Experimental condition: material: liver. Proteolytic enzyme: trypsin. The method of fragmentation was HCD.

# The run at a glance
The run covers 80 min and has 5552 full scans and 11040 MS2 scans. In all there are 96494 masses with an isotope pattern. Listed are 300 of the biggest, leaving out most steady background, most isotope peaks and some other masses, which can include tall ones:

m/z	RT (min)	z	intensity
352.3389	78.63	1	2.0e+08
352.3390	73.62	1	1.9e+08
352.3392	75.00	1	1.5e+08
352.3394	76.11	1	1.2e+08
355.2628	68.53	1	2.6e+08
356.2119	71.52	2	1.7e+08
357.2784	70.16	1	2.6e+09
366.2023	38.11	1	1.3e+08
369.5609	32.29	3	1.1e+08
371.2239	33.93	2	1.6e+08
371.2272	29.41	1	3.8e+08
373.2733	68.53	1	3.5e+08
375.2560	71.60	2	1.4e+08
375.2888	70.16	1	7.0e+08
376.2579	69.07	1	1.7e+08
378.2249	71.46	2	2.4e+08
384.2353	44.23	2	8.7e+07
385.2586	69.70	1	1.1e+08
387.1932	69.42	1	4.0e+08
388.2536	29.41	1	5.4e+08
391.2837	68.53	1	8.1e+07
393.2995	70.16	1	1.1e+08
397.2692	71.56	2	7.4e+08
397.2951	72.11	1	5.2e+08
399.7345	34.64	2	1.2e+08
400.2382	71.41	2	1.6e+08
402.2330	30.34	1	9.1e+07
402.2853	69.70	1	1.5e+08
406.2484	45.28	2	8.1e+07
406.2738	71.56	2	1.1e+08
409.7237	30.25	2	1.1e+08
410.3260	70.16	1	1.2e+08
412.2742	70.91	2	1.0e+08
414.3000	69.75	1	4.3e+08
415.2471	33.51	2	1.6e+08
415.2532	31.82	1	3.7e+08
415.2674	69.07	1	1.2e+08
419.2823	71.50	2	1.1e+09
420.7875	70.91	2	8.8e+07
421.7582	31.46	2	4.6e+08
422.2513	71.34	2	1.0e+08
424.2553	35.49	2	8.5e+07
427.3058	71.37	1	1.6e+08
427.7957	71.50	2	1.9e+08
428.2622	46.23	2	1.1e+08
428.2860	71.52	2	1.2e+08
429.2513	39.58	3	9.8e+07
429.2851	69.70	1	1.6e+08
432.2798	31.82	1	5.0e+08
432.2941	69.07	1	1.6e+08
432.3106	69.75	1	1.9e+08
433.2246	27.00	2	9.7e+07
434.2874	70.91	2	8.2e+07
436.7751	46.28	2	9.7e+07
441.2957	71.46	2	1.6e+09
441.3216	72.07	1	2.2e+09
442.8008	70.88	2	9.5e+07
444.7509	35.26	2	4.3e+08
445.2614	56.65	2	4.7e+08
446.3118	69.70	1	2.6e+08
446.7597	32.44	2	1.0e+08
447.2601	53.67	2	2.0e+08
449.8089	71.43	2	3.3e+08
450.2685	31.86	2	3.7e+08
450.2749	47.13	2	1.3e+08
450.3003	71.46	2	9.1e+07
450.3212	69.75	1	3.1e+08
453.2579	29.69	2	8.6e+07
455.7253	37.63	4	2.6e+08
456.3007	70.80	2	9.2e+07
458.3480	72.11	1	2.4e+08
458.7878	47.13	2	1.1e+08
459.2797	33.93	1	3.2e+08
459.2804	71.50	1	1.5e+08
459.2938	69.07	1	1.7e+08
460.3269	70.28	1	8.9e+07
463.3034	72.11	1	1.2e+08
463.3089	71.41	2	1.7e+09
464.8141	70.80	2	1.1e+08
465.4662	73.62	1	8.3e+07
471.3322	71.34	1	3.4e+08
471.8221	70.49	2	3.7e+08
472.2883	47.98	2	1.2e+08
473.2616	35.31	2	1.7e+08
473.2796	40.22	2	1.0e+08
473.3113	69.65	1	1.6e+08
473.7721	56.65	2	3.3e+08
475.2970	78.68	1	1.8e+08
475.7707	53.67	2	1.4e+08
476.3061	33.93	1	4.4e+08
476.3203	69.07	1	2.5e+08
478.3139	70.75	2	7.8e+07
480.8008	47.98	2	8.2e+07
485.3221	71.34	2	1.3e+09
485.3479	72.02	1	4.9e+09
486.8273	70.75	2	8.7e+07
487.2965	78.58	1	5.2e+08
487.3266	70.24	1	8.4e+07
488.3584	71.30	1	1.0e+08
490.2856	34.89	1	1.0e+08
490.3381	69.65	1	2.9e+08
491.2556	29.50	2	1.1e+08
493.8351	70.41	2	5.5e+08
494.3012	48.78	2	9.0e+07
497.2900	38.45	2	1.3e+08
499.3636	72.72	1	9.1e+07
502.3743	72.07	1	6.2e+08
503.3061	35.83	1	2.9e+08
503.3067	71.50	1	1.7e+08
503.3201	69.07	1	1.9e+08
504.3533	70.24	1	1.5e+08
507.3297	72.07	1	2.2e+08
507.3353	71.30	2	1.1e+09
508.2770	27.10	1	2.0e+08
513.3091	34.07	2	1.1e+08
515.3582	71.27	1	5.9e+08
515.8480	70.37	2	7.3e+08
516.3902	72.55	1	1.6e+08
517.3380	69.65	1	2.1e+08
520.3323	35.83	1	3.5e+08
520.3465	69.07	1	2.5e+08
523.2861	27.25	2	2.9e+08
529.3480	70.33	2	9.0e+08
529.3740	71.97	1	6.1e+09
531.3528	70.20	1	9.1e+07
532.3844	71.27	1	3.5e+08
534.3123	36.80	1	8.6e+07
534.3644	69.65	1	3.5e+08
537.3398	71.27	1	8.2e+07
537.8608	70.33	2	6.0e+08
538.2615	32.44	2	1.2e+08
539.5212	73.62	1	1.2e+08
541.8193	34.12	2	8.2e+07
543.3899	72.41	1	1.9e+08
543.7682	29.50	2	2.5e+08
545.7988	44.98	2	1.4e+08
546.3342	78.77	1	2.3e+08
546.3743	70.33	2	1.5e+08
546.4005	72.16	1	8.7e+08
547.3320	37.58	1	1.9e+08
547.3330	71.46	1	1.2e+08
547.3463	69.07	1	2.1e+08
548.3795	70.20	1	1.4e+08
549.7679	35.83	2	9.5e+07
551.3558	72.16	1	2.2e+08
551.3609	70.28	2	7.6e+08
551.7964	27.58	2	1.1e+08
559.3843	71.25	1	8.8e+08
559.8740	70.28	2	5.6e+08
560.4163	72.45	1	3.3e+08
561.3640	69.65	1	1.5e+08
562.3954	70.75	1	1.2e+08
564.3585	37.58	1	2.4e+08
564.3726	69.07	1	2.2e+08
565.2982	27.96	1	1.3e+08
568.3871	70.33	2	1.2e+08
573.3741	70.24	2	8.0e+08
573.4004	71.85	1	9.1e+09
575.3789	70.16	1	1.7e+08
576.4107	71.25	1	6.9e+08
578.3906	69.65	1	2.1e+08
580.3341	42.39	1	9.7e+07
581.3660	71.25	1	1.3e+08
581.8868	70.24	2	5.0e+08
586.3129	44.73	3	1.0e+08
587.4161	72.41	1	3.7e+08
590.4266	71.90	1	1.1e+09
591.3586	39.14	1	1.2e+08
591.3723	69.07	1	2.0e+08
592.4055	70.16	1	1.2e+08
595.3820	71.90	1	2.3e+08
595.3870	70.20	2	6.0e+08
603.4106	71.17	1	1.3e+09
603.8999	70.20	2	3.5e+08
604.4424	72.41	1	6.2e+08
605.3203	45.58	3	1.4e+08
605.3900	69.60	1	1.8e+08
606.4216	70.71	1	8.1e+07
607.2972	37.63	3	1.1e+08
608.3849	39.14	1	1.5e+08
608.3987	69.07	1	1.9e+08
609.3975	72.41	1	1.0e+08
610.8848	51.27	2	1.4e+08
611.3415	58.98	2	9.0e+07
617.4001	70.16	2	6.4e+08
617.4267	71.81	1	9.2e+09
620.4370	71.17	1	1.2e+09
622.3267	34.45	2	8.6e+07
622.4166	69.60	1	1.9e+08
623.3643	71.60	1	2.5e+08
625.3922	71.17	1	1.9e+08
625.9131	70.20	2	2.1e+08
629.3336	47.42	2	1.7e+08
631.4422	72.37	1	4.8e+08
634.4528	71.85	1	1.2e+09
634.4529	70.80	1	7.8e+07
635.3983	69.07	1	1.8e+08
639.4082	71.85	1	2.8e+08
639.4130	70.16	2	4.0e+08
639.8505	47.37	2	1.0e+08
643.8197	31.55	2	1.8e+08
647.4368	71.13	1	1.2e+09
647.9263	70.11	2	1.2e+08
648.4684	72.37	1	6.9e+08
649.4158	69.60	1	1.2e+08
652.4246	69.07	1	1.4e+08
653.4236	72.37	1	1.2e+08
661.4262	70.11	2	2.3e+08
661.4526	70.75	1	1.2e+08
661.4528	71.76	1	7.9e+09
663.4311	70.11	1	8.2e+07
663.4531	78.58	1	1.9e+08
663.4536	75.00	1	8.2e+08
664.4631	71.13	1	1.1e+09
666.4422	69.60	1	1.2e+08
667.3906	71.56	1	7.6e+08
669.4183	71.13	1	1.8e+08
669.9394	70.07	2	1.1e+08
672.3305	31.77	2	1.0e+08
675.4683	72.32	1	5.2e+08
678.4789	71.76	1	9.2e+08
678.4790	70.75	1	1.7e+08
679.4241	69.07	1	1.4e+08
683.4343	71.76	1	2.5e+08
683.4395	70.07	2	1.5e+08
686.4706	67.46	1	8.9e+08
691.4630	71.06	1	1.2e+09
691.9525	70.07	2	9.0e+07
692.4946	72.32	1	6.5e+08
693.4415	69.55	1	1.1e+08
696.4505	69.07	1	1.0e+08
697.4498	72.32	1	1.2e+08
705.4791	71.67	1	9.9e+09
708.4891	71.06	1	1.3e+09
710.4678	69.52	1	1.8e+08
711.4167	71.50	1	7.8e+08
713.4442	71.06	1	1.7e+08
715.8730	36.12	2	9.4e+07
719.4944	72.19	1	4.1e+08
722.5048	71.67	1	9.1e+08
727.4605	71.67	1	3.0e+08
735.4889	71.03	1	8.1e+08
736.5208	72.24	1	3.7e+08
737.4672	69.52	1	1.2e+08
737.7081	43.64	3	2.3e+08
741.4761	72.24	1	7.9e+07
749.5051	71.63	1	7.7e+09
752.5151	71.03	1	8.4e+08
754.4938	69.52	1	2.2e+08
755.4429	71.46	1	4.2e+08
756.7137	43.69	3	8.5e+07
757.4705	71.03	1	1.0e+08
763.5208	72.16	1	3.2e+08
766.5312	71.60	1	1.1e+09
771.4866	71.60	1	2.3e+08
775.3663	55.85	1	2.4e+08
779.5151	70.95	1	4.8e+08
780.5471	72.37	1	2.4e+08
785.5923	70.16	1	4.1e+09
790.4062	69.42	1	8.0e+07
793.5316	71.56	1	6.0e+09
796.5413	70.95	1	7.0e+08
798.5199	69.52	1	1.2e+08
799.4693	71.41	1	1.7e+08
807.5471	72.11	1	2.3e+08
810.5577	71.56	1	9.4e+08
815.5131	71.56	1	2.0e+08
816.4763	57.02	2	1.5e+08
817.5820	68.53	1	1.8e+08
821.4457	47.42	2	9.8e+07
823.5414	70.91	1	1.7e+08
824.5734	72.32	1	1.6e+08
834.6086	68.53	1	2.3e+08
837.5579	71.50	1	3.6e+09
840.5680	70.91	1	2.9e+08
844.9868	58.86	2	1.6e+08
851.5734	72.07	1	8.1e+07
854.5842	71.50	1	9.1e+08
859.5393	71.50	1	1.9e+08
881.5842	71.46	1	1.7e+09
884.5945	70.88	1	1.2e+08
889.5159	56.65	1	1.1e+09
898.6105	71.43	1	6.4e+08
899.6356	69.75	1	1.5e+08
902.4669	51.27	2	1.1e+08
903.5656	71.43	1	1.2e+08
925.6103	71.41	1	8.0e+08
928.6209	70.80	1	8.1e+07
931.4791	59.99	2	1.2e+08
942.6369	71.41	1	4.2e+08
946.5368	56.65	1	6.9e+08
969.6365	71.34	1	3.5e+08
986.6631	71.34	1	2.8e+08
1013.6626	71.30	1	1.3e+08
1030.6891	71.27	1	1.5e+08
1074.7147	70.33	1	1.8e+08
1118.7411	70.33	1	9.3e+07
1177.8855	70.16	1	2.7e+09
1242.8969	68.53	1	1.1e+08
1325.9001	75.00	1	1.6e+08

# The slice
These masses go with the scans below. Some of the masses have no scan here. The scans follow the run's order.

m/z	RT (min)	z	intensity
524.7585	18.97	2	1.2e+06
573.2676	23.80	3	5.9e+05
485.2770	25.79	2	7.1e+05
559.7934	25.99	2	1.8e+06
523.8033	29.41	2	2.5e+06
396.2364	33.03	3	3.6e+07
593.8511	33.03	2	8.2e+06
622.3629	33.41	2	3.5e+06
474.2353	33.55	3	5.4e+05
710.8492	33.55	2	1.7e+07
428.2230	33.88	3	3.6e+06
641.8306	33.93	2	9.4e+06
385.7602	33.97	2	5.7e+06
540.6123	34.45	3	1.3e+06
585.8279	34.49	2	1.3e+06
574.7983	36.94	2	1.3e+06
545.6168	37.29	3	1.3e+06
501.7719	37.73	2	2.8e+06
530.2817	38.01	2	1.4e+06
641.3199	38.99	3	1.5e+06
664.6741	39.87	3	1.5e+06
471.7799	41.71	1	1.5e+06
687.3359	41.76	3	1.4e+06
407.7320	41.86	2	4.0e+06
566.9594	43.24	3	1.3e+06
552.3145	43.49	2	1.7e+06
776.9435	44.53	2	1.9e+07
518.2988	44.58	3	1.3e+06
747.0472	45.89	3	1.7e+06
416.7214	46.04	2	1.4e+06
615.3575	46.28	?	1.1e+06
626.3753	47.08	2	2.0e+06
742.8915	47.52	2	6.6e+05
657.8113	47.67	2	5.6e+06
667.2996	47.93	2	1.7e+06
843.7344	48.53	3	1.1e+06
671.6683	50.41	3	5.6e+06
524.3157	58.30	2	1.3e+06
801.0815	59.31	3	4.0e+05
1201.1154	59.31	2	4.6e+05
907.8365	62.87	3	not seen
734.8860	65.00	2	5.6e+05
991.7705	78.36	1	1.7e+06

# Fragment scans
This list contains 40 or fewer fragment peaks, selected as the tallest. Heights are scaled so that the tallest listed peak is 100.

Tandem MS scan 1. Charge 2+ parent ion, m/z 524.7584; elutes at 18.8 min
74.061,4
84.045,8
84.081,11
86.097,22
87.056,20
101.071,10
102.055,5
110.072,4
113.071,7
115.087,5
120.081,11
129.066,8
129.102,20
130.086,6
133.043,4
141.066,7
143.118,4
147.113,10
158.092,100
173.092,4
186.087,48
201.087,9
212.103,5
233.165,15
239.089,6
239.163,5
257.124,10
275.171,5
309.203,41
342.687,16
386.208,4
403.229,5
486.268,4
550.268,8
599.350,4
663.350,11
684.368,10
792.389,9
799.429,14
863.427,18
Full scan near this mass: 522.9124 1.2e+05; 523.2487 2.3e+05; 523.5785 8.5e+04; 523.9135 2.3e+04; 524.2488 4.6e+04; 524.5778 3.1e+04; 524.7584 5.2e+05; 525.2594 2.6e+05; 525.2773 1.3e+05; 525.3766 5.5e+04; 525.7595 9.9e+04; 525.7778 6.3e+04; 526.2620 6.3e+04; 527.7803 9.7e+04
Annotated peaks:
  147.113 y1 +K
  275.171 y2 +Q
  403.229 y3 +Q
  550.268 y4 +M[Oxidation]
  663.350 y5 +L
  792.389 y6 +E
  863.427 y7 +A
  186.087 b2 +[Carbamidomethyl]-GA
  257.124 b3 +A
  129.102 y1-H2O
  130.086 y1-NH3
  486.268 y4-CH4SO
  599.350 y5-CH4SO
  799.429 y7-CH4SO
  87.056 a1
  158.092 a2
  173.092 int(AE-CO)
  201.087 int(AE)
  84.045 imm(E-H2O)
  84.081 imm(K-NH3)
  86.097 imm(L/I)
  101.071 imm(Q)
  102.055 imm(E)
Candidate: [Carbamidomethyl]-GAAELM[Oxidation]QQK - 0.65

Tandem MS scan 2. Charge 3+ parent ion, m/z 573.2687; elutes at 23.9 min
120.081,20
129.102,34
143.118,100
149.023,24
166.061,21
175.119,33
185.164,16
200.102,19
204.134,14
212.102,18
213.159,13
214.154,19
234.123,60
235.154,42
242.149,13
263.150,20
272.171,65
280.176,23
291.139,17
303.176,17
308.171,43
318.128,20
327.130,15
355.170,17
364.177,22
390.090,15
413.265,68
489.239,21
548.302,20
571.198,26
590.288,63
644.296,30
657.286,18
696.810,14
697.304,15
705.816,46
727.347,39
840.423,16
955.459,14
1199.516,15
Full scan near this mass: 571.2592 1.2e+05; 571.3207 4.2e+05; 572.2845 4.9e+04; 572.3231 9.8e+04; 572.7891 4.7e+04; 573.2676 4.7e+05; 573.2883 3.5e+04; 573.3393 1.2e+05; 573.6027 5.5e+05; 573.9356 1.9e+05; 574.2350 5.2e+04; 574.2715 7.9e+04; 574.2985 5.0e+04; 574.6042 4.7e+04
Annotated peaks:
  175.119 y1 +R
  489.239 y4 +ANE
  590.288 y5 +T
  727.347 y6 +H
  364.177 y6 2+
  840.423 y7 +I
  955.459 y8 +D
  1199.516 y10 +DE
  657.286 y11 2+ +N
  705.816 y12 2+ +P
  308.171 b2 +[Carbamidomethyl]-LH
  355.170 y6-H2O 2+
  696.810 y12-H2O 2+
  697.304 y12-NH3 2+
  143.118 a1
  280.176 a2
  212.102 int(PN)
  327.130 int(PND)
  571.198 int(PNDED)
Candidate: [Carbamidomethyl]-LHPNDEDIHTANER - 0.45; else LH[Carbamidomethyl]PNDEDIHTANER - 0.25

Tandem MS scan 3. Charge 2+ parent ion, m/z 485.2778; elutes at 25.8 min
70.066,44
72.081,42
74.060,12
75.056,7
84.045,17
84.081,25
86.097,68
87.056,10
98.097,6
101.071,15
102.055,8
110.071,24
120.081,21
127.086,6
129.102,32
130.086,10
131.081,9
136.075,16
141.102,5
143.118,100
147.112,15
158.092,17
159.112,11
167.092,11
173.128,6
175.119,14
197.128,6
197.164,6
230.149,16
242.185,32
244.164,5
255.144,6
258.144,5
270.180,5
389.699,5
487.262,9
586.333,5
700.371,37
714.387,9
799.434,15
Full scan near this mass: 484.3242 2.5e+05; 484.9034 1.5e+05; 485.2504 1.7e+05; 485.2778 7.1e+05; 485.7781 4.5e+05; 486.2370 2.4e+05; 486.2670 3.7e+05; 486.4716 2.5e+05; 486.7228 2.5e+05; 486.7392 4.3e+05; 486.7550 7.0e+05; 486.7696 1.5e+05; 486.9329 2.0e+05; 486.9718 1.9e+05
Annotated peaks: nothing assigned
Candidate: no reliable match

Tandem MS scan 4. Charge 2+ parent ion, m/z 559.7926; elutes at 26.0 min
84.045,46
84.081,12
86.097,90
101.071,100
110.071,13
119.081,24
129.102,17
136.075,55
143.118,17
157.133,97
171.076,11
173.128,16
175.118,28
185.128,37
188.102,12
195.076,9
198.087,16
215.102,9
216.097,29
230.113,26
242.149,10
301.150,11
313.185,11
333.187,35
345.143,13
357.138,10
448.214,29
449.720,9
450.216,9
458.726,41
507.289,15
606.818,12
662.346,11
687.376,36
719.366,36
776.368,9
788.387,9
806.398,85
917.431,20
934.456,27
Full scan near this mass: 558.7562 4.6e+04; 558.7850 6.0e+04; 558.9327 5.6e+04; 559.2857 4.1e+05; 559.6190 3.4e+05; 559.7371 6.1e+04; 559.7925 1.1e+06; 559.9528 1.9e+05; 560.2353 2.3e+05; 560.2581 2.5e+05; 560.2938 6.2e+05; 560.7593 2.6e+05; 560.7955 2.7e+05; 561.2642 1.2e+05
Annotated peaks:
  175.118 y1 +R
  333.187 y3 +AS
  448.214 y4 +D
  662.346 y6 +TL
  719.366 y7 +G
  806.398 y8 +S
  934.456 y9 +Q
  185.128 b2 +AL
  313.185 b3 +Q
  788.387 y8-H2O
  917.431 y9-NH3
  458.726 y9-H2O 2+
  157.133 a2
  188.102 int(QS-CO)
  198.087 int(QS-H2O)
  216.097 int(QS)
  242.149 int(LQ)
  84.045 imm(Q-NH3)
  86.097 imm(L/I)
  101.071 imm(Q)
Candidate: ALQSGTLDASR - 0.99

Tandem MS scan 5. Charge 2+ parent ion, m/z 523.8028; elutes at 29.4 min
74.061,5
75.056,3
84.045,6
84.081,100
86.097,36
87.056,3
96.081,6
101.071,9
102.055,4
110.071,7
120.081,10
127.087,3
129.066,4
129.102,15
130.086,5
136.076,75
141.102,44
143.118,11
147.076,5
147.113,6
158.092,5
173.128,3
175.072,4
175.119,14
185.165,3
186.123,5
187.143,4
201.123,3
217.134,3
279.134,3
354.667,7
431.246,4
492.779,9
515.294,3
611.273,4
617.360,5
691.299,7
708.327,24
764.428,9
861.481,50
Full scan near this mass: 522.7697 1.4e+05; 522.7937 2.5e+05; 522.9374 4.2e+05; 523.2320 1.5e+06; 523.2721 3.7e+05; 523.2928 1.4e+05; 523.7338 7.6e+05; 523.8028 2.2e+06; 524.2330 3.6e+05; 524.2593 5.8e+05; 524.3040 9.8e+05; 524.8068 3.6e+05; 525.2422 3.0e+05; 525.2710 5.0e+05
Annotated peaks:
  175.119 y1 +R
  617.360 y5
  764.428 y6 +F
  861.481 y7 +P
  431.246 y7 2+
  186.123 b1 +[Carbamidomethyl]-K
  158.092 y1-NH3
  515.294 precursor-NH3 2+
  74.061 imm(T)
  84.045 imm(E-H2O)
  84.081 imm(K-NH3)
  86.097 imm(L/I)
  102.055 imm(E)
  120.081 imm(F)
Candidate: [Carbamidomethyl]-KPFTEVIR - 0.80; else K[Carbamidomethyl]PFTEVIR - 0.10

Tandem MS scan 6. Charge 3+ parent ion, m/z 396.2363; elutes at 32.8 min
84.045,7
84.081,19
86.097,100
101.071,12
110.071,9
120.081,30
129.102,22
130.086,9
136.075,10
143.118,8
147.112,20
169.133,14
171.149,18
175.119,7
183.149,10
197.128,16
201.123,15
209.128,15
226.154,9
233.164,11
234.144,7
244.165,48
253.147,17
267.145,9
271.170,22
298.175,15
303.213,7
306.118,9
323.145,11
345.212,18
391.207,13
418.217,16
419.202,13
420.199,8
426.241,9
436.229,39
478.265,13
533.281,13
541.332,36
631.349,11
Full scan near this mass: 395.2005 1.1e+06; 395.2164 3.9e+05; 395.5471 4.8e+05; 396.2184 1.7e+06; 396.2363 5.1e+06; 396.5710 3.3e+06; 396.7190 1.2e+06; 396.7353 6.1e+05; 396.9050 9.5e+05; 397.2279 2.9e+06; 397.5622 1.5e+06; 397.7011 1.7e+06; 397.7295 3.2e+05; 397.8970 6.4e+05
Annotated peaks:
  147.112 y1 +K
  244.165 y2 +P
  345.212 y3 +T
  541.332 y5 +PV
  271.170 y5 2+
  323.145 b3 +QHG
  436.229 b4 +I
  533.281 b5 +P
  267.145 b5 2+
  129.102 y1-H2O
  130.086 y1-NH3
  226.154 y2-H2O
  306.118 b3-NH3
  418.217 b4-H2O
  419.202 b4-NH3
  101.071 a1
  169.133 int(PV-CO)
  197.128 int(PV)
  201.123 int(VT)
  298.175 int(PVT)
  84.045 imm(Q-NH3)
  84.081 imm(K-NH3)
  86.097 imm(L/I)
  110.071 imm(H)
Candidate: QHGIPIPVTPK - 0.99

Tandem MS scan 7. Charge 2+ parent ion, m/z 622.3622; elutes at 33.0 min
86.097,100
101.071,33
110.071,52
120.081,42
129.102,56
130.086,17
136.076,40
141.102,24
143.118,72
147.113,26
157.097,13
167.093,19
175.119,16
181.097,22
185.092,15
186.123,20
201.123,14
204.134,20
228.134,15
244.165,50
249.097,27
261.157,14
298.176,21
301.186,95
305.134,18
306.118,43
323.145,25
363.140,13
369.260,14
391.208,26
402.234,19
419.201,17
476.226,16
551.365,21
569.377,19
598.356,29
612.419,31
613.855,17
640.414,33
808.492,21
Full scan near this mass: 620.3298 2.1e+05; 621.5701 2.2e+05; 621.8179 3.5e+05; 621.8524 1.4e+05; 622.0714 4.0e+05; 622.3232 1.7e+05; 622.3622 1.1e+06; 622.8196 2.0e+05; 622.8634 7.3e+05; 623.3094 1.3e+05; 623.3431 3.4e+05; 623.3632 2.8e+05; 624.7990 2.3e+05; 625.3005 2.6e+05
Annotated peaks: nothing assigned
Candidate: unidentified

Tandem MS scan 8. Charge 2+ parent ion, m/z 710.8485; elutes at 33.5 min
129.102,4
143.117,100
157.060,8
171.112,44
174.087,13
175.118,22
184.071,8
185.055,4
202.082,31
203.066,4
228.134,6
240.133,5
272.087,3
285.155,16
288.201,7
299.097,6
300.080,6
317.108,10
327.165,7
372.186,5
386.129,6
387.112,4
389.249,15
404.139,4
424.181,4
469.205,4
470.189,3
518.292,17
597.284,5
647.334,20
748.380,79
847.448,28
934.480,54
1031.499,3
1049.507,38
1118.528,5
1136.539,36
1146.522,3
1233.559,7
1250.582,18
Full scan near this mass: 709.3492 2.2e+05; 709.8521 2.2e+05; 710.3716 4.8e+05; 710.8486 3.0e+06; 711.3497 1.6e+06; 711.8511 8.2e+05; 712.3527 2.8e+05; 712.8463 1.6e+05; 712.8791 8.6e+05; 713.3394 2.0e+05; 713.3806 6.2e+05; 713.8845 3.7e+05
Annotated peaks:
  175.118 y1 +R
  288.201 y2 +L
  389.249 y3 +T
  518.292 y4 +E
  647.334 y5 +E
  748.380 y6 +T
  847.448 y7 +V
  934.480 y8 +S
  1049.507 y9 +D
  1136.539 y10 +S
  1250.582 y11 +N
  171.112 b2 +GL
  285.155 b3 +N
  372.186 b4 +S
  1031.499 y9-H2O
  1118.528 y10-H2O
  1233.559 y11-NH3
  469.205 b5-H2O
  470.189 b5-NH3
  143.117 a2
  174.087 int(NS-CO)
  184.071 int(NS-H2O)
  185.055 int(SD-H2O)
  202.082 int(NS)
  203.066 int(SD)
  228.134 int(LN)
  299.097 int(NSD-H2O)
  317.108 int(NSD)
  404.139 int(NSDS)
Candidate: GLNSDSVTEETLR - 0.99

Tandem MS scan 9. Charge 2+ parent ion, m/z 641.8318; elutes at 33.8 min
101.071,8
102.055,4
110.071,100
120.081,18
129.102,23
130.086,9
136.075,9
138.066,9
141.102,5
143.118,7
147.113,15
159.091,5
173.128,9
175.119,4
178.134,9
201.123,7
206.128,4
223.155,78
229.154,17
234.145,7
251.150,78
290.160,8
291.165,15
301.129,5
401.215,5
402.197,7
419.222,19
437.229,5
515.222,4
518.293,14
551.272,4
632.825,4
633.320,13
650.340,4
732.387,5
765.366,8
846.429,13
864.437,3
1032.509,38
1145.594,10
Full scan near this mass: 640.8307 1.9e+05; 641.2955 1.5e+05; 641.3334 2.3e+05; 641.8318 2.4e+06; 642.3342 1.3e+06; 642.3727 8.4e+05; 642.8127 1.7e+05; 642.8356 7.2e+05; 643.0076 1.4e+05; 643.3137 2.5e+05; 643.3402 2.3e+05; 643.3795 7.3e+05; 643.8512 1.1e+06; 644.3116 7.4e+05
Annotated peaks:
  147.113 y1 +K
  234.145 y2 +S
  291.165 y3 +G
  419.222 y4 +Q
  518.293 y5 +V
  633.320 y6 +D
  732.387 y7 +V
  846.429 y8 +N
  1032.509 y9 +W
  1145.594 y10 +L
  251.150 b2 +HL
  437.229 b3 +W
  551.272 b4 +N
  650.340 b5 +V
  765.366 b6 +D
  864.437 b7 +V
  129.102 y1-H2O
  130.086 y1-NH3
  401.215 y4-H2O
  402.197 y4-NH3
  223.155 a2
  632.825 precursor-H2O 2+
  301.129 int(WN)
  515.222 int(WNVD)
  101.071 imm(Q)
  110.071 imm(H)
  159.091 imm(W)
Candidate: HLWNVDVQGSK - 0.99

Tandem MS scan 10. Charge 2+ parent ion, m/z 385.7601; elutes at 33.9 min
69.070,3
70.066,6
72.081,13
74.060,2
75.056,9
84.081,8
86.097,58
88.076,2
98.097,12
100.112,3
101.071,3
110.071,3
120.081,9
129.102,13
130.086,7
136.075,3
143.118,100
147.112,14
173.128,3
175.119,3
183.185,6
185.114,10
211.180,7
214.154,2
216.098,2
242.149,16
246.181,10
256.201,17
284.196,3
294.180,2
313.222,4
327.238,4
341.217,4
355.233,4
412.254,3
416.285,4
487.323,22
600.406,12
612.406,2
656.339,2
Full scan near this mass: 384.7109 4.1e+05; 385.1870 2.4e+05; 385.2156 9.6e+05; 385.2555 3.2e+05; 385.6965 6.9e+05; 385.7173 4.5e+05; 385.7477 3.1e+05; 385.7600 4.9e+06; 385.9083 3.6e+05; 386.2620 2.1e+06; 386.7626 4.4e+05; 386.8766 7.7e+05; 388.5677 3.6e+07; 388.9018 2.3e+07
Annotated peaks:
  147.112 y1 +K
  246.181 y2 +V
  416.285 y4 +GL
  487.323 y5 +A
  600.406 y6 +I
  284.196 b2 +[Carbamidomethyl]-II
  355.233 b3 +A
  412.254 b4 +G
  129.102 y1-H2O
  130.086 y1-NH3
  143.118 a1
  256.201 a2
  327.238 a3
  242.149 int(IAG)
  341.217 int(AGLV)
  72.081 imm(V)
  84.081 imm(K-NH3)
  86.097 imm(L/I)
Candidate: [Carbamidomethyl]-IIAGLVK - 0.90

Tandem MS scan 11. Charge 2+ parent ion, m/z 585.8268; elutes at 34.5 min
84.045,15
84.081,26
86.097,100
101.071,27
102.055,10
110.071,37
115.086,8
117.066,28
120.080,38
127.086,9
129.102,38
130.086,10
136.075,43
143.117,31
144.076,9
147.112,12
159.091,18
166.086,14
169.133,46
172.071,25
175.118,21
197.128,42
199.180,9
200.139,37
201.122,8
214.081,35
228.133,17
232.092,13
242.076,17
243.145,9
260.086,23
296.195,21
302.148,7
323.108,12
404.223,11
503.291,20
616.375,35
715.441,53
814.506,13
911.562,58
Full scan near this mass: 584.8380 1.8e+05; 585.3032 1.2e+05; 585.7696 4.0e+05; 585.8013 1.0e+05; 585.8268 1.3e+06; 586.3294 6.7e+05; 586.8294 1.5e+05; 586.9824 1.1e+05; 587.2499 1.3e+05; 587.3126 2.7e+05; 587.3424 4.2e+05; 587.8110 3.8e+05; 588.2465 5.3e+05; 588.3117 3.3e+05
Annotated peaks:
  175.118 y1 +R
  404.223 y4 +SAA
  503.291 y5 +V
  616.375 y6 +I
  715.441 y7 +V
  814.506 y8 +V
  911.562 y9 +P
  260.086 b2 +[Carbamidomethyl]-SD
  243.145 y5-H2O 2+
  242.076 b2-H2O
  117.066 a1
  232.092 a2
  296.195 int(PVV)
  86.097 imm(L/I)
Candidate: [Carbamidomethyl]-SDPVVIVSAAR - 0.70

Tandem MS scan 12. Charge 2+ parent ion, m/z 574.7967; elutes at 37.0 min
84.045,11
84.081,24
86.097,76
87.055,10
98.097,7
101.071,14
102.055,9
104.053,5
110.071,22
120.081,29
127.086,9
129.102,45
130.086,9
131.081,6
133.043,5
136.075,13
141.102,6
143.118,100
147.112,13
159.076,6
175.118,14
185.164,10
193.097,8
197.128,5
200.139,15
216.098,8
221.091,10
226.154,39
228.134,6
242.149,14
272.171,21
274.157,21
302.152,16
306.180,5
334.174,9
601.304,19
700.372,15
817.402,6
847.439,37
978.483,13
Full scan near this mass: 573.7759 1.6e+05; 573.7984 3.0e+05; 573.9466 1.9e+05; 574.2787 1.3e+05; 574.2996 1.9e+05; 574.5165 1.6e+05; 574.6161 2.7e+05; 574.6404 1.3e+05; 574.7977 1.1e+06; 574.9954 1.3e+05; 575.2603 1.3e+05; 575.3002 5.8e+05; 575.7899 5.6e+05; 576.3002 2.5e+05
Annotated peaks:
  175.118 y1 +R
  601.304 y6
  700.372 y7 +V
  847.439 y8 +F
  978.483 y9 +M
  302.152 b2 +[Carbamidomethyl]-IM
  143.118 a1
  274.157 a2
  216.098 int(NT)
  86.097 imm(L/I)
  87.055 imm(N)
  104.053 imm(M)
  120.081 imm(F)
Candidate: [Carbamidomethyl]-IMFVGGPNTR - 0.85

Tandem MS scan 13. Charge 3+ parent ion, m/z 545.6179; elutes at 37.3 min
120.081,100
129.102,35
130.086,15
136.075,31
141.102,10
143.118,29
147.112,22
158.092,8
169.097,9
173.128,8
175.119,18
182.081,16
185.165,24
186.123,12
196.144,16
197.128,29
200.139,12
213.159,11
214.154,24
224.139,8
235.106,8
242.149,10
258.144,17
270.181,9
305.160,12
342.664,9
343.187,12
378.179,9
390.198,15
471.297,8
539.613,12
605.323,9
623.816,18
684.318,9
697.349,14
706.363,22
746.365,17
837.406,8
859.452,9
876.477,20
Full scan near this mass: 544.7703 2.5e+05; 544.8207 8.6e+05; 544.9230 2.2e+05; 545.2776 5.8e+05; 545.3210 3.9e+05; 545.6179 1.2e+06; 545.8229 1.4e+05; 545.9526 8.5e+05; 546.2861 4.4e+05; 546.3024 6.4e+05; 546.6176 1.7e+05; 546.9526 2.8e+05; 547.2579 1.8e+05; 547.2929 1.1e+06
Annotated peaks:
  147.112 y1 +K
  390.198 y3 +NE
  746.365 y6 +NEI
  859.452 y7 +L
  623.816 y10 2+ +SDK[Carbamidomethyl]
  697.349 y11 2+ +F
  242.149 b2 +QL
  129.102 y1-H2O
  130.086 y1-NH3
  258.144 y2-H2O
  224.139 b2-H2O
  214.154 a2
  539.613 precursor-H2O 3+
  235.106 int(FS)
  120.081 imm(F)
Candidate: QLFSDK[Carbamidomethyl]LNEINEK - 0.35; else QLFSD[Carbamidomethyl]KLNEINEK - 0.35

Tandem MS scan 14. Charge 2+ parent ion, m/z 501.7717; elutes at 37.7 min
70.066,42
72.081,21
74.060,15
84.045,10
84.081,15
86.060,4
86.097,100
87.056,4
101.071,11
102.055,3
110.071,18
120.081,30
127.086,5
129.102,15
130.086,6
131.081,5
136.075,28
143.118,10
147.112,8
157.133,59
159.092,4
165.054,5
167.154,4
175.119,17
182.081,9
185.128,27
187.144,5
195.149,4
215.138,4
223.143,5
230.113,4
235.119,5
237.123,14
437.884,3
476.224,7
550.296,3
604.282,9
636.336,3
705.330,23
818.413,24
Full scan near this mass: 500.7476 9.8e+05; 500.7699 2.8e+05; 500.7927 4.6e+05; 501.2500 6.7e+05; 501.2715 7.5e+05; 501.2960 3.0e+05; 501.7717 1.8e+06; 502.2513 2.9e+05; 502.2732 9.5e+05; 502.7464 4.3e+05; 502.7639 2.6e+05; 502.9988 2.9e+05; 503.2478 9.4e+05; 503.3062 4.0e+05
Annotated peaks:
  175.119 y1 +R
  476.224 y3 +WD
  604.282 y4 +Q
  705.330 y5 +T
  818.413 y6 +L
  185.128 b2 +AI
  157.133 a2
  187.144 int(LT-CO)
  215.138 int(LT)
  230.113 int(TQ)
  74.060 imm(T)
  84.045 imm(Q-NH3)
  86.097 imm(L/I)
  101.071 imm(Q)
  159.092 imm(W)
Candidate: AILTQWDR - 0.99

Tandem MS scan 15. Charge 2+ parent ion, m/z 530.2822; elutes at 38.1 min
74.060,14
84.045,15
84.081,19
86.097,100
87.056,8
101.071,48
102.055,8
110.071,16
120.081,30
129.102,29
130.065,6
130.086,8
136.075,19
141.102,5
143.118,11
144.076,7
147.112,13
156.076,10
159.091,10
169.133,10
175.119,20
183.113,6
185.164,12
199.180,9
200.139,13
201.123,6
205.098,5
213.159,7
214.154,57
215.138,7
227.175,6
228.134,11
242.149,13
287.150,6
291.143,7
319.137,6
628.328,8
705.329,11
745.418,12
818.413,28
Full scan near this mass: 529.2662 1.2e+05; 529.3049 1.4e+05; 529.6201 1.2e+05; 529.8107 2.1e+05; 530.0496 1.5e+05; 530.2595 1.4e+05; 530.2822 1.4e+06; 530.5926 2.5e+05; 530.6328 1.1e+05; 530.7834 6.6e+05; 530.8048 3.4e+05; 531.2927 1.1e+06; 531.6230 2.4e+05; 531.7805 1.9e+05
Annotated peaks:
  175.119 y1 +R
  705.329 y5
  818.413 y6 +L
  242.149 b2 +[Carbamidomethyl]-AI
  101.071 a1
  214.154 a2
  199.180 int(IL-CO)
  215.138 int(LT)
  227.175 int(IL)
  74.060 imm(T)
  84.045 imm(Q-NH3)
  86.097 imm(L/I)
  159.091 imm(W)
Candidate: [Carbamidomethyl]-AILTQWDR - 0.35

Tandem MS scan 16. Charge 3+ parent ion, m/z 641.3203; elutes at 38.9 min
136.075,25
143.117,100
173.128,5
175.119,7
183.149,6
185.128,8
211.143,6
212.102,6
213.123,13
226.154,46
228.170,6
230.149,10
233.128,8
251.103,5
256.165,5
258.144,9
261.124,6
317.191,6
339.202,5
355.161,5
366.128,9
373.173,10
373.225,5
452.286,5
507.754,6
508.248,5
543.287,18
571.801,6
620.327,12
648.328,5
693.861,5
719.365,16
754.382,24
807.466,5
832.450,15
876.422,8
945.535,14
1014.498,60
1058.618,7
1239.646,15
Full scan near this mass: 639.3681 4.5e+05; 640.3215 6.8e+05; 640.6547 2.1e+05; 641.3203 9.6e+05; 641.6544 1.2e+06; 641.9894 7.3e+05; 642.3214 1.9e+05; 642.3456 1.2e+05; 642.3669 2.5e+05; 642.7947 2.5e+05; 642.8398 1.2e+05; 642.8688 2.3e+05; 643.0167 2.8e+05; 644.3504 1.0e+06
Annotated peaks:
  175.119 y1 +R
  317.191 y3 +AA
  543.287 y5 +PE
  754.382 y7 +PN
  1014.498 y9 +PY
  507.754 y9 2+
  571.801 y10 2+ +K
  1239.646 y11 +P
  620.327 y11 2+
  693.861 y12 2+ +F
  876.422 y15 2+ +SDY
  258.144 b2 +[Carbamidomethyl]-LS
  373.173 b3 +D
  355.161 b3-H2O
  143.117 a1
  230.149 a2
  212.102 int(PN)
  226.154 int(PK)
  233.128 int(PY-CO)
  261.124 int(PY)
  366.128 int(SDY)
  373.225 int(FPK)
  136.075 imm(Y)
Candidate: [Carbamidomethyl]-LSDYFPKPYPNPEAAR - 0.80

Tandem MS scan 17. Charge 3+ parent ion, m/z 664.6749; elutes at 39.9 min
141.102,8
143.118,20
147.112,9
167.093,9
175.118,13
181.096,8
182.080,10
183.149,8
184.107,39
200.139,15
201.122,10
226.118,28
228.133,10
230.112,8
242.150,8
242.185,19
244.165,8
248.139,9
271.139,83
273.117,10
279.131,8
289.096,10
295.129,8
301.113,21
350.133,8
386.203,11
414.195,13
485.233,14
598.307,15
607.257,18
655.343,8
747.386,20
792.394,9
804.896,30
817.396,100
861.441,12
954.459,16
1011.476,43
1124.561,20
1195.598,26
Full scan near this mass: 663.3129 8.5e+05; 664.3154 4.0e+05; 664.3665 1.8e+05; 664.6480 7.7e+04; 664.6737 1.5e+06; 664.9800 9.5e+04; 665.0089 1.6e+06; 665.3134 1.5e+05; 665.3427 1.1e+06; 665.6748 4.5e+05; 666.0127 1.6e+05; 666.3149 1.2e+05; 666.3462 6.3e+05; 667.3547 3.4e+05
Annotated peaks:
  175.118 y1 +R
  607.257 y6
  817.396 y8 +PL
  954.459 y9 +H
  1011.476 y10 +G
  1124.561 y11 +L
  1195.598 y12 +A
  598.307 y12 2+
  747.386 y16 2+
  804.896 y17 2+ +D
  861.441 y18 2+ +I
  271.139 b2 +[Carbamidomethyl]-VN
  295.129 y6-H2O 2+
  200.139 int(NI-CO)
  228.133 int(NI)
  242.150 int(GAI)
  273.117 int(GASG)
  301.113 int(DGGA)
Candidate: [Carbamidomethyl]-VNIDGGAIALGHPLGASGC[Carbamidomethyl]R - 0.65

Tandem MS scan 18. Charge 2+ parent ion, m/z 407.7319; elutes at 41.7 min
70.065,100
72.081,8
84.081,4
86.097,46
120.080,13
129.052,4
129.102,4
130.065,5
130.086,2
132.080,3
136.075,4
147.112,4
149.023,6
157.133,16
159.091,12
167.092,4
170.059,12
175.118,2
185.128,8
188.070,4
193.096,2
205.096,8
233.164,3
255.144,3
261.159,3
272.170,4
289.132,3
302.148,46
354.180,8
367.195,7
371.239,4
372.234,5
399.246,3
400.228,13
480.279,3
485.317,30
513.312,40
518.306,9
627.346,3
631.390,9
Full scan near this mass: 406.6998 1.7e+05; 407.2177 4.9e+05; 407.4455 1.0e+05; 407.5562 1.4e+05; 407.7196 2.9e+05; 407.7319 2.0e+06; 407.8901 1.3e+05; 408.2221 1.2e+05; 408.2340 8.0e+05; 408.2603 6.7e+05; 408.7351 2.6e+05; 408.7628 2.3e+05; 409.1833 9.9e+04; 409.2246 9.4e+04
Annotated peaks:
  205.096 y1 +W
  302.148 y2 +P
  400.228 b4
  513.312 b5 +L
  372.234 a4
  485.317 a5
  70.065 imm(P)
  72.081 imm(V)
  86.097 imm(L/I)
  159.091 imm(W)
Candidate: RSGVLPW - 0.80

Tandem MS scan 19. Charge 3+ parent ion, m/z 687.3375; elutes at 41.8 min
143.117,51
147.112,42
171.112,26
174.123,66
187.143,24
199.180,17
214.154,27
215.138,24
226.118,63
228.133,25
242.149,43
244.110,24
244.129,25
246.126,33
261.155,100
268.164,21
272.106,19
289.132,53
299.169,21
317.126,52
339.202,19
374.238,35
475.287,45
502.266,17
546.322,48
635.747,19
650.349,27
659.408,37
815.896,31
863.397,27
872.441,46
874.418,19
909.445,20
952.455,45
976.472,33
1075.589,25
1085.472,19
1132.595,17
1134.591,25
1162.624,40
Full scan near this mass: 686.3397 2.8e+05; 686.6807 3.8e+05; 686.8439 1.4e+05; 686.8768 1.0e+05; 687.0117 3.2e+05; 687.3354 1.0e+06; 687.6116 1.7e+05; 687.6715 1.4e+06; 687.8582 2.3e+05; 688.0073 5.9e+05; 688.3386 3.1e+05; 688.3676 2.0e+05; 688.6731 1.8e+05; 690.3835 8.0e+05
Annotated peaks:
  147.112 y1 +K
  261.155 y2 +N
  374.238 y3 +L
  475.287 y4 +T
  546.322 y5 +A
  659.408 y6 +L
  1075.589 y10
  1162.624 y11 +S
  650.349 y12 2+ +H
  815.896 y15 2+ +DSE
  872.441 y16 2+ +I
  952.455 y17 2+ +C[Carbamidomethyl]
  317.126 b2 +[Carbamidomethyl]-VC[Carbamidomethyl]
  244.129 y2-NH3
  635.747 b11-H2O 2+
  289.132 a2
  187.143 int(TL-CO)
  215.138 int(TL)
  228.133 int(LN)
Candidate: [Carbamidomethyl]-VC[Carbamidomethyl]IDSEHSSDTLLATLNK - 0.85

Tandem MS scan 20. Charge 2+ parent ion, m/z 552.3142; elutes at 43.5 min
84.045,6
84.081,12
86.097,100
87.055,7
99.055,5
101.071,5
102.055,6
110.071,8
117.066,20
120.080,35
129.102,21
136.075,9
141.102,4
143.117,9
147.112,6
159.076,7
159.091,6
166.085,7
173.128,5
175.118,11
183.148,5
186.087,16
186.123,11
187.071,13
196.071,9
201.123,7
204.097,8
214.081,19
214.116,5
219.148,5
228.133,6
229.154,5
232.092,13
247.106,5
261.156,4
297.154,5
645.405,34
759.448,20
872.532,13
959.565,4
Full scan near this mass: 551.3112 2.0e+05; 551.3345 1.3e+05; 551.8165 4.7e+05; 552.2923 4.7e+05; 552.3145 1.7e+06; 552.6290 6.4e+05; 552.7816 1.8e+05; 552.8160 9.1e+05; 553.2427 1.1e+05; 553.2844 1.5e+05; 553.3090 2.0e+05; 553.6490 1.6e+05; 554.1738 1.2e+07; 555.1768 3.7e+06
Annotated peaks:
  175.118 y1 +R
  645.405 y5
  759.448 y6 +N
  872.532 y7 +L
  959.565 y8 +S
  232.092 b2 +[Carbamidomethyl]-SS
  214.081 b2-H2O
  117.066 a1
  204.097 a2
  173.128 int(SL-CO)
  201.123 int(SL)
  228.133 int(LN)
  86.097 imm(L/I)
  87.055 imm(N)
  120.080 imm(F)
Candidate: [Carbamidomethyl]-SSLNPILFR - 0.85

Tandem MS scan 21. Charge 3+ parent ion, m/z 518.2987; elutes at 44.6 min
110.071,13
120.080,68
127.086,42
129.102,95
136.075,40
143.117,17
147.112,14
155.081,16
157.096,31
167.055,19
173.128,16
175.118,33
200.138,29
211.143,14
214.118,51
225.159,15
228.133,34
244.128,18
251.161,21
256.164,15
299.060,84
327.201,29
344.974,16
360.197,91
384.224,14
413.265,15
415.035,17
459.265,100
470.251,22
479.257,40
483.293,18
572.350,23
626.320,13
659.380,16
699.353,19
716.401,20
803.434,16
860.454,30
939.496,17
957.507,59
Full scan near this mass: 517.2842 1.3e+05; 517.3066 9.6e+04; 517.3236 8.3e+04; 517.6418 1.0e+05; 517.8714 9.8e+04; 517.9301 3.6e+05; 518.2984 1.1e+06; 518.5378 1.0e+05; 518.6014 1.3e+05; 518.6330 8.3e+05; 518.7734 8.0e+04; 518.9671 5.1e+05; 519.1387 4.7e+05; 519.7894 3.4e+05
Annotated peaks:
  175.118 y1 +R
  360.197 y3 +GQ
  459.265 y4 +V
  572.350 y5 +L
  659.380 y6 +S
  716.401 y7 +G
  803.434 y8 +S
  860.454 y9 +G
  957.507 y10 +P
  479.257 y10 2+
  157.096 b2 +GV
  256.164 b3 +V
  483.293 b5 +NI
  939.496 y10-H2O
  470.251 y10-H2O 2+
  129.102 a2
  127.086 int(PG-CO)
  155.081 int(PG)
  200.138 int(NI-CO)
  211.143 int(LP)
  214.118 int(VN)
  228.133 int(NI)
  327.201 int(VNI)
Candidate: GVVNILPGSGSLVGQR - 0.99

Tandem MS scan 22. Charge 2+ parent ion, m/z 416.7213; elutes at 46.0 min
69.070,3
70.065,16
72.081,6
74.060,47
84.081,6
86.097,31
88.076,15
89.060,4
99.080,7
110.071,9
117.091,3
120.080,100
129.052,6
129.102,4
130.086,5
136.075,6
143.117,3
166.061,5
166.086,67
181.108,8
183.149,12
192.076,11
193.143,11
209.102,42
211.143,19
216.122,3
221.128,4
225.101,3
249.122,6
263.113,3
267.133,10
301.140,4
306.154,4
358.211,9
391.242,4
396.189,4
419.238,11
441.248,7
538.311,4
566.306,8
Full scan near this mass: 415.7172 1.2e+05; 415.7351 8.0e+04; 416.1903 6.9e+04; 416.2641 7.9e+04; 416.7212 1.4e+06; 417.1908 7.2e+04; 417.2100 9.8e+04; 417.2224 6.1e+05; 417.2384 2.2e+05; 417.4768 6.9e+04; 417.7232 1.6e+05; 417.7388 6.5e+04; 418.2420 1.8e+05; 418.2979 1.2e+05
Annotated peaks:
  166.086 y1 +F
  267.133 y2 +T
  209.102 b2 +AH
  306.154 b3 +P
  419.238 b4 +L
  566.306 b5 +F
  249.122 y2-H2O
  396.189 y3-H2O
  181.108 a2
  391.242 a4
  538.311 a5
  183.149 int(PL-CO)
  211.143 int(PL)
  358.211 int(PLF)
  70.065 imm(P)
  74.060 imm(T)
  86.097 imm(L/I)
  110.071 imm(H)
  120.080 imm(F)
Candidate: AHPLFTF - 0.95

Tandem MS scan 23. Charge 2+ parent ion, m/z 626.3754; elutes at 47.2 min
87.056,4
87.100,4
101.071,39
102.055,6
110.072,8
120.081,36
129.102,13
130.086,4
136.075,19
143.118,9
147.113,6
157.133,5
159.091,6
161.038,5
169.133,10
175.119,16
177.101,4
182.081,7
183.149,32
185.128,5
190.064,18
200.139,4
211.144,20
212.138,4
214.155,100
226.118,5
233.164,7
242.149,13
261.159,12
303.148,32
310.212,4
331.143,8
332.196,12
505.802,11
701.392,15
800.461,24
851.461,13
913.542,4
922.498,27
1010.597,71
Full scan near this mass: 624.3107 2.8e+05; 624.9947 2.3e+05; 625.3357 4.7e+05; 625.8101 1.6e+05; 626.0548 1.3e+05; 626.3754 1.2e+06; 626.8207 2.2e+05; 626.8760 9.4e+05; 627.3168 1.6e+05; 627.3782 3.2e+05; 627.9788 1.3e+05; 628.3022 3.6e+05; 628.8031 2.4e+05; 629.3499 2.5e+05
Annotated peaks:
  175.119 y1 +R
  701.392 y6
  800.461 y7 +V
  913.542 y8 +I
  1010.597 y9 +P
  505.802 y9 2+
  242.149 b2 +[Carbamidomethyl]-AI
  101.071 a1
  214.155 a2
  183.149 int(IP-CO)
  211.144 int(IP)
  310.212 int(PIV)
  102.055 imm(E)
Candidate: [Carbamidomethyl]-AIPIVGQVLER - 0.65

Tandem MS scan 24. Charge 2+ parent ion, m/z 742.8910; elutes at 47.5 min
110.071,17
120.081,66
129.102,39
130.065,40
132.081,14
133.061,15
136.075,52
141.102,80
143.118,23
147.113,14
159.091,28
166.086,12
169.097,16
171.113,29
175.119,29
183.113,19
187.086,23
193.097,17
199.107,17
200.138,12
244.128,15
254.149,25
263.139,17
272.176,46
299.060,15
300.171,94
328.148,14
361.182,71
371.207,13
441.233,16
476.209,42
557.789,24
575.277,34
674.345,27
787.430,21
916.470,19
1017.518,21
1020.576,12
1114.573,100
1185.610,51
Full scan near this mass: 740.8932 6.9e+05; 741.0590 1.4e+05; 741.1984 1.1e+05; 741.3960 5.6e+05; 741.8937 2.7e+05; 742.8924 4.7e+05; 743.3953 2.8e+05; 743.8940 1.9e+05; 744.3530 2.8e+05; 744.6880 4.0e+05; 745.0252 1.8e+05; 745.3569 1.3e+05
Annotated peaks:
  175.119 y1 +R
  361.182 y3 +GE
  476.209 y4 +N[Deamidated]
  575.277 y5 +V
  674.345 y6 +V
  787.430 y7 +L
  916.470 y8 +E
  1017.518 y9 +T
  1114.573 y10 +P
  557.789 y10 2+
  1185.610 y11 +A
  300.171 b2 +LW
  371.207 b3 +A
  272.176 a2
  141.102 int(AP-CO)
  169.097 int(AP)
  171.113 int(PT-CO)
  199.107 int(PT)
  328.148 int(PTE)
  441.233 int(PTEL)
  159.091 imm(W)
Candidate: LWAPTELVVN[Deamidated]GER - 0.99

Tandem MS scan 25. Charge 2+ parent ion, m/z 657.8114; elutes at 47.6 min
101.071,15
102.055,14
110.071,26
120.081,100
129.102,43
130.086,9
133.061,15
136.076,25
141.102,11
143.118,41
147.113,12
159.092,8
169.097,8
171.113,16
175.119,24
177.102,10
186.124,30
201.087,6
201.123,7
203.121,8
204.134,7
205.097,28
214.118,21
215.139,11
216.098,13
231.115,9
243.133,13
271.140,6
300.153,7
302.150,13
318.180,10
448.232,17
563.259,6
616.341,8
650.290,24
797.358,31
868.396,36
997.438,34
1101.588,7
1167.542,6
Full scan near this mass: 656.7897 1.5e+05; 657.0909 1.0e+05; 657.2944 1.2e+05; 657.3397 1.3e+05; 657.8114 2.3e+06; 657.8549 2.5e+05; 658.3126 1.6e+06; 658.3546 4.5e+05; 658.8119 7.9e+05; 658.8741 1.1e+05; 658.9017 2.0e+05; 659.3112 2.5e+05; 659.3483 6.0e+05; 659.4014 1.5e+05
Annotated peaks:
  175.119 y1 +R
  448.232 y3 +C[Carbamidomethyl]L
  563.259 y4 +D
  650.290 y5 +S
  797.358 y6 +F
  868.396 y7 +A
  997.438 y8 +E
  1167.542 y10 +GI
  205.097 b2 +FG
  318.180 b3 +I
  177.102 a2
  143.118 int(GI-CO)
  171.113 int(GI)
  201.087 int(EA)
  215.139 int(IE-CO)
  243.133 int(IE)
  300.153 int(GIE)
  102.055 imm(E)
  120.081 imm(F)
Candidate: FGIEAFSDC[Carbamidomethyl]LR - 0.99

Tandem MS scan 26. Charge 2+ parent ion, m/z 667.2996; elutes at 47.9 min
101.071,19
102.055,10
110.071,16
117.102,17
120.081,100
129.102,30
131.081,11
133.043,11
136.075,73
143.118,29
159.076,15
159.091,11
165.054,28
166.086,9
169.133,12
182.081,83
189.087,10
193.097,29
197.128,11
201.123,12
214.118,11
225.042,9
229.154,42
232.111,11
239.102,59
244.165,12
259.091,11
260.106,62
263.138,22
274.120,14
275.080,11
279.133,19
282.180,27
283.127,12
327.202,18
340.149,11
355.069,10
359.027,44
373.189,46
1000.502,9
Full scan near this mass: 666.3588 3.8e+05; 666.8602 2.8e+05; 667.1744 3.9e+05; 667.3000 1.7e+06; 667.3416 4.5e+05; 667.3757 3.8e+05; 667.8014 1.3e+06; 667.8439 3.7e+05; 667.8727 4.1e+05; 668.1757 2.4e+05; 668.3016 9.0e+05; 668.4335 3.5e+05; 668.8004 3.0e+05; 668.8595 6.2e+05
Annotated peaks:
  182.081 y1 +Y
  239.102 y2 +G
  340.149 y3 +T
  260.106 b2 +VC[Carbamidomethyl]
  373.189 b3 +L
  232.111 a2
  131.081 int(TG-CO)
  159.076 int(TG)
  189.087 int(ST)
  274.120 int(C[Carbamidomethyl]L)
  275.080 int(GC[Carbamidomethyl]G)
  120.081 imm(F)
  133.043 imm(C(cam))
  136.075 imm(Y)
Candidate: VC[Carbamidomethyl]LIGC[Carbamidomethyl]GFSTGY - 0.80

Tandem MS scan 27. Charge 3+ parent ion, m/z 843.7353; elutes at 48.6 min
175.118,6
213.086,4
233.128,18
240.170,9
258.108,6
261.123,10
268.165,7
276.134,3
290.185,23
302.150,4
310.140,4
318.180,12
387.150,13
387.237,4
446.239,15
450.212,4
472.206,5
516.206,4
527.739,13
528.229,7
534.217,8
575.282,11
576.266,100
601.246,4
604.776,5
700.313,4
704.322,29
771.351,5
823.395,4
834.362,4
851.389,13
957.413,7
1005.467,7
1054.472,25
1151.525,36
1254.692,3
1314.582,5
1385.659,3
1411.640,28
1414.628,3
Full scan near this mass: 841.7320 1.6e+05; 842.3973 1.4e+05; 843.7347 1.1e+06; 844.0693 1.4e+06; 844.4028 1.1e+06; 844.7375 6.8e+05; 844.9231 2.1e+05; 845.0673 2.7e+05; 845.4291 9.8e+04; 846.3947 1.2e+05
Annotated peaks: nothing assigned
Candidate: unassigned

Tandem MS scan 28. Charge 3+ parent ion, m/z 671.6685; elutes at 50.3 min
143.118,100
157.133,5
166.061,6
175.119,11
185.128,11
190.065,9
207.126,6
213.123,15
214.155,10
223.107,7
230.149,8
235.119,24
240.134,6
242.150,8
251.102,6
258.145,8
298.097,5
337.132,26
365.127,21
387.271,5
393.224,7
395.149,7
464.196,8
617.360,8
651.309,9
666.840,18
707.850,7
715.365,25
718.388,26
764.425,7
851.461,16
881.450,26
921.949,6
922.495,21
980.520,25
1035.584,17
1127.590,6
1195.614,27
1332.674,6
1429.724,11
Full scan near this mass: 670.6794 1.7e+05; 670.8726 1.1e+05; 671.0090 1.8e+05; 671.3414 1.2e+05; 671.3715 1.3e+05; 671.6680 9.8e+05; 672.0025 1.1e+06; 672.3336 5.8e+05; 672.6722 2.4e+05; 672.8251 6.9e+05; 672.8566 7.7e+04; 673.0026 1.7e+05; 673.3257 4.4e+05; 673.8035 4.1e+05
Annotated peaks:
  175.119 y1 +R
  387.271 y3 +LV
  617.360 y5 +TE
  764.425 y6 +F
  851.461 y7 +S
  922.495 y8 +A
  1035.584 y9 +L
  1195.614 y10 +C[Carbamidomethyl]
  1332.674 y11 +H
  666.840 y11 2+
  1429.724 y12 +P
  715.365 y12 2+
  921.949 y15 2+ +SYY
  258.145 b2 +[Carbamidomethyl]-LS
  240.134 b2-H2O
  143.118 a1
  230.149 a2
  157.133 int(LA-CO)
  185.128 int(LA)
  223.107 int(SY-CO)
  235.119 int(PH)
  251.102 int(SY)
  298.097 int(HC[Carbamidomethyl])
  395.149 int(PHC[Carbamidomethyl])
Candidate: [Carbamidomethyl]-LSYYPHC[Carbamidomethyl]LASFTELVR - 0.85

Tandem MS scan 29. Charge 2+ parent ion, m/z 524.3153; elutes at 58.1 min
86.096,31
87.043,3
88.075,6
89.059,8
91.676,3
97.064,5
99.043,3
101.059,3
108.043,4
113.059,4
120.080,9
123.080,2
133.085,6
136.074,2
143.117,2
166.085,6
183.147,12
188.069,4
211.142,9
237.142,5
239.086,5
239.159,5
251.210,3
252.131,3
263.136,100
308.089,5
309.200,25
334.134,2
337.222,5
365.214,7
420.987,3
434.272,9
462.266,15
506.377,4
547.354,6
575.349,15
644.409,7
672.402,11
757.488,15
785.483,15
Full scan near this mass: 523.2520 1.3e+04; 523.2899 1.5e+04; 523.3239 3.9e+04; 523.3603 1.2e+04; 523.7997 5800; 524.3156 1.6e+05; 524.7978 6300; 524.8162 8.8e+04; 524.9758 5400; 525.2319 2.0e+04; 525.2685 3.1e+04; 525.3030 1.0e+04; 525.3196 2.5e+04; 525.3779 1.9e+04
Annotated peaks:
  166.085 y1 +F
  263.136 y2 +P
  211.142 b2 +LP
  365.214 b4 +PG
  462.266 b5 +P
  575.349 b6 +I
  672.402 b7 +P
  785.483 b8 +L
  183.147 a2
  337.222 a4
  434.272 a5
  547.354 a6
  644.409 a7
  757.488 a8
  252.131 int(PPG)
  86.096 imm(L/I)
  120.080 imm(F)
Candidate: LPPGPIPLPF - 0.99

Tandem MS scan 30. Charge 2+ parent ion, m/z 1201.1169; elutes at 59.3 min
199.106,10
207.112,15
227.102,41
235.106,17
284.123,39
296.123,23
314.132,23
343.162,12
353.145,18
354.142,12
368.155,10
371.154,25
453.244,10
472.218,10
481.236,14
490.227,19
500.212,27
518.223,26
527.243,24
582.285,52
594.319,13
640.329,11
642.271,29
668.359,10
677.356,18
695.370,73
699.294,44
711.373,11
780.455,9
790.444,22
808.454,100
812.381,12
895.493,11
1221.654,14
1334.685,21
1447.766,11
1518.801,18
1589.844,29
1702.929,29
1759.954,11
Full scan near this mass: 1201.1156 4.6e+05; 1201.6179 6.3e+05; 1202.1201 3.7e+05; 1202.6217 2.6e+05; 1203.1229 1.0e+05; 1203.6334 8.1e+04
Annotated peaks:
  642.271 y5
  699.294 y6 +G
  812.381 y7 +I
  453.244 b4
  582.285 b5 +E
  695.370 b6 +L
  808.454 b7 +L
  1334.685 b12
  1447.766 b13 +I
  1518.801 b14 +A
  1589.844 b15 +A
  1702.929 b16 +I
  1759.954 b17 +G
  677.356 b6-H2O
  790.444 b7-H2O
  780.455 a7
  199.106 int(PE-CO)
  207.112 int(SF-CO)
  227.102 int(PE)
  235.106 int(SF)
  284.123 int(GPE)
  296.123 int(PES-H2O)
  314.132 int(PES)
  343.162 int(IND)
  368.155 int(THE)
  371.154 int(GPES)
  481.236 int(ITHE)
  527.243 int(PSIND)
  640.329 int(PSINDI)
Candidate: TITHELLPSINDIAAIGPESFY - 0.90

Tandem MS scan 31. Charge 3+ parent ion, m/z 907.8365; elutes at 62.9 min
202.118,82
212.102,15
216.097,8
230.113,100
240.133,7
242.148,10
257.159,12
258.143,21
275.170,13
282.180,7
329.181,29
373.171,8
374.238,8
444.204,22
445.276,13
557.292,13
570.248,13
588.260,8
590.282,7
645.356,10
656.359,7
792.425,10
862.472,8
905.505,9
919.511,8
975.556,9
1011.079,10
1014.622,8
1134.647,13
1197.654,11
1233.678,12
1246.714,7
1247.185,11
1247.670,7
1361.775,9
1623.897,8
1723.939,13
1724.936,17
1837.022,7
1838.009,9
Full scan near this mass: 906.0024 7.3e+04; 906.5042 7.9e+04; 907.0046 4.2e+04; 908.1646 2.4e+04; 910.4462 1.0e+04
Annotated peaks:
  275.170 y2 +QK
  374.238 y3 +V
  445.276 y4 +A
  645.356 y6 +AE
  792.425 y7 +F
  905.505 y8 +L
  1134.647 y10 +TK
  1361.775 y12 +QV
  1723.939 y15 +TNF
  862.472 y15 2+
  1837.022 y16 +L
  975.556 y17 2+ +L
  1011.079 y18 2+ +A
  230.113 b2 +[Carbamidomethyl]-TA
  329.181 b3 +V
  444.204 b4 +D
  588.260 b6 +SG
  257.159 y2-H2O
  258.143 y2-NH3
  557.292 y5-NH3
  212.102 b2-H2O
  570.248 b6-H2O
  202.118 a2
  216.097 int(TN)
  242.148 int(GIA)
  373.171 int(AVDS)
  1724.936 y15 iso1
Candidate: [Carbamidomethyl]-TAVDSGIALLTNFQVTKLFAEAVQK - 0.75

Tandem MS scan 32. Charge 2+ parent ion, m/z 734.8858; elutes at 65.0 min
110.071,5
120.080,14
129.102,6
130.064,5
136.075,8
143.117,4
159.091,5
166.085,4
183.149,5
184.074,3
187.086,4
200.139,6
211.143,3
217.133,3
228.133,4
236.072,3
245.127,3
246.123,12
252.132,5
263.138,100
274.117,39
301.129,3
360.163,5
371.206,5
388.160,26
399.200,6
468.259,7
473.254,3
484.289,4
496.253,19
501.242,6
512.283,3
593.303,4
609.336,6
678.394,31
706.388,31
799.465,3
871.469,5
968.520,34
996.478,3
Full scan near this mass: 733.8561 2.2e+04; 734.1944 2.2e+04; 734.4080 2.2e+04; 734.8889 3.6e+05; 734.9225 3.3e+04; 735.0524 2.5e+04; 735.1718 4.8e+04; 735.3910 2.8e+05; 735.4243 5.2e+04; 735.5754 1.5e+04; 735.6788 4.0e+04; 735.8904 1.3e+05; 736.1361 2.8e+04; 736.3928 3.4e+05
Annotated peaks:
  166.085 y1 +F
  263.138 y2 +P
  871.469 y8
  968.520 y9 +P
  274.117 b2 +SW
  388.160 b3 +N
  501.242 b4 +L
  245.127 y2-H2O
  246.123 a2
  360.163 a3
  183.149 int(LP-CO)
  200.139 int(NL-CO)
  211.143 int(LP)
  228.133 int(NL)
  252.132 int(PPG)
  301.129 int(WN)
  399.200 int(PGPF)
  496.253 int(PPGPF)
  593.303 int(PPGPFP)
  609.336 int(PGPFPI)
  120.080 imm(F)
  159.091 imm(W)
Candidate: SWNLPPGPFPIPF - 0.99

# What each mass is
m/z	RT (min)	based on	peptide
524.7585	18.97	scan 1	[Carbamidomethyl]-GAAELM[Oxidation]QQK (uncertain)
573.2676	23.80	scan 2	[Carbamidomethyl]-LHPNDEDIHTANER (only a guess)
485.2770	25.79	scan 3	unknown
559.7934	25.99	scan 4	ALQSGTLDASR
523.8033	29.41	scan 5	[Carbamidomethyl]-KPFTEVIR (site uncertain)
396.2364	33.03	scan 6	QHGIPIPVTPK
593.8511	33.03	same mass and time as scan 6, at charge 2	QHGIPIPVTPK
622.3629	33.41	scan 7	unknown
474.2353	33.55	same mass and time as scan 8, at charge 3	GLNSDSVTEETLR
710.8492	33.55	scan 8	GLNSDSVTEETLR
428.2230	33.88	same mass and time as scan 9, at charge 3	HLWNVDVQGSK
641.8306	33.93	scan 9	HLWNVDVQGSK
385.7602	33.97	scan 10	[Carbamidomethyl]-IIAGLVK
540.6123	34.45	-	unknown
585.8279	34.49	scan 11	[Carbamidomethyl]-SDPVVIVSAAR (uncertain)
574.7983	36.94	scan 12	[Carbamidomethyl]-IMFVGGPNTR
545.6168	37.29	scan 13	QLFSDK[Carbamidomethyl]LNEINEK (only a guess)
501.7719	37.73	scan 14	AILTQWDR
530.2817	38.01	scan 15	[Carbamidomethyl]-AILTQWDR (only a guess)
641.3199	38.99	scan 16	[Carbamidomethyl]-LSDYFPKPYPNPEAAR (uncertain)
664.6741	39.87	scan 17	[Carbamidomethyl]-VNIDGGAIALGHPLGASGC[Carbamidomethyl]R (uncertain)
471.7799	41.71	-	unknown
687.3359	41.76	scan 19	[Carbamidomethyl]-VC[Carbamidomethyl]IDSEHSSDTLLATLNK
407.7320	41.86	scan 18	RSGVLPW (uncertain)
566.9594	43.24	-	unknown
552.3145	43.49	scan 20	[Carbamidomethyl]-SSLNPILFR
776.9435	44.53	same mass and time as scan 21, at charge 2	GVVNILPGSGSLVGQR
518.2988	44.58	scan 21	GVVNILPGSGSLVGQR
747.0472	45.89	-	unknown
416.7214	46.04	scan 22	AHPLFTF
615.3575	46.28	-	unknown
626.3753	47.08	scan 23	[Carbamidomethyl]-AIPIVGQVLER (uncertain)
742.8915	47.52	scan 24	LWAPTELVVN[Deamidated]GER
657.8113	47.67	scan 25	FGIEAFSDC[Carbamidomethyl]LR
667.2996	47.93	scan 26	VC[Carbamidomethyl]LIGC[Carbamidomethyl]GFSTGY (uncertain)
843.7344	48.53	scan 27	unknown
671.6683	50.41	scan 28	[Carbamidomethyl]-LSYYPHC[Carbamidomethyl]LASFTELVR
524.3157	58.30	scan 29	LPPGPIPLPF
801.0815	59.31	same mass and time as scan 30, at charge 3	TITHELLPSINDIAAIGPESFY
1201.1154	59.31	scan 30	TITHELLPSINDIAAIGPESFY
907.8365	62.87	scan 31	[Carbamidomethyl]-TAVDSGIALLTNFQVTKLFAEAVQK (uncertain)
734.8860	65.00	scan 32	SWNLPPGPFPIPF
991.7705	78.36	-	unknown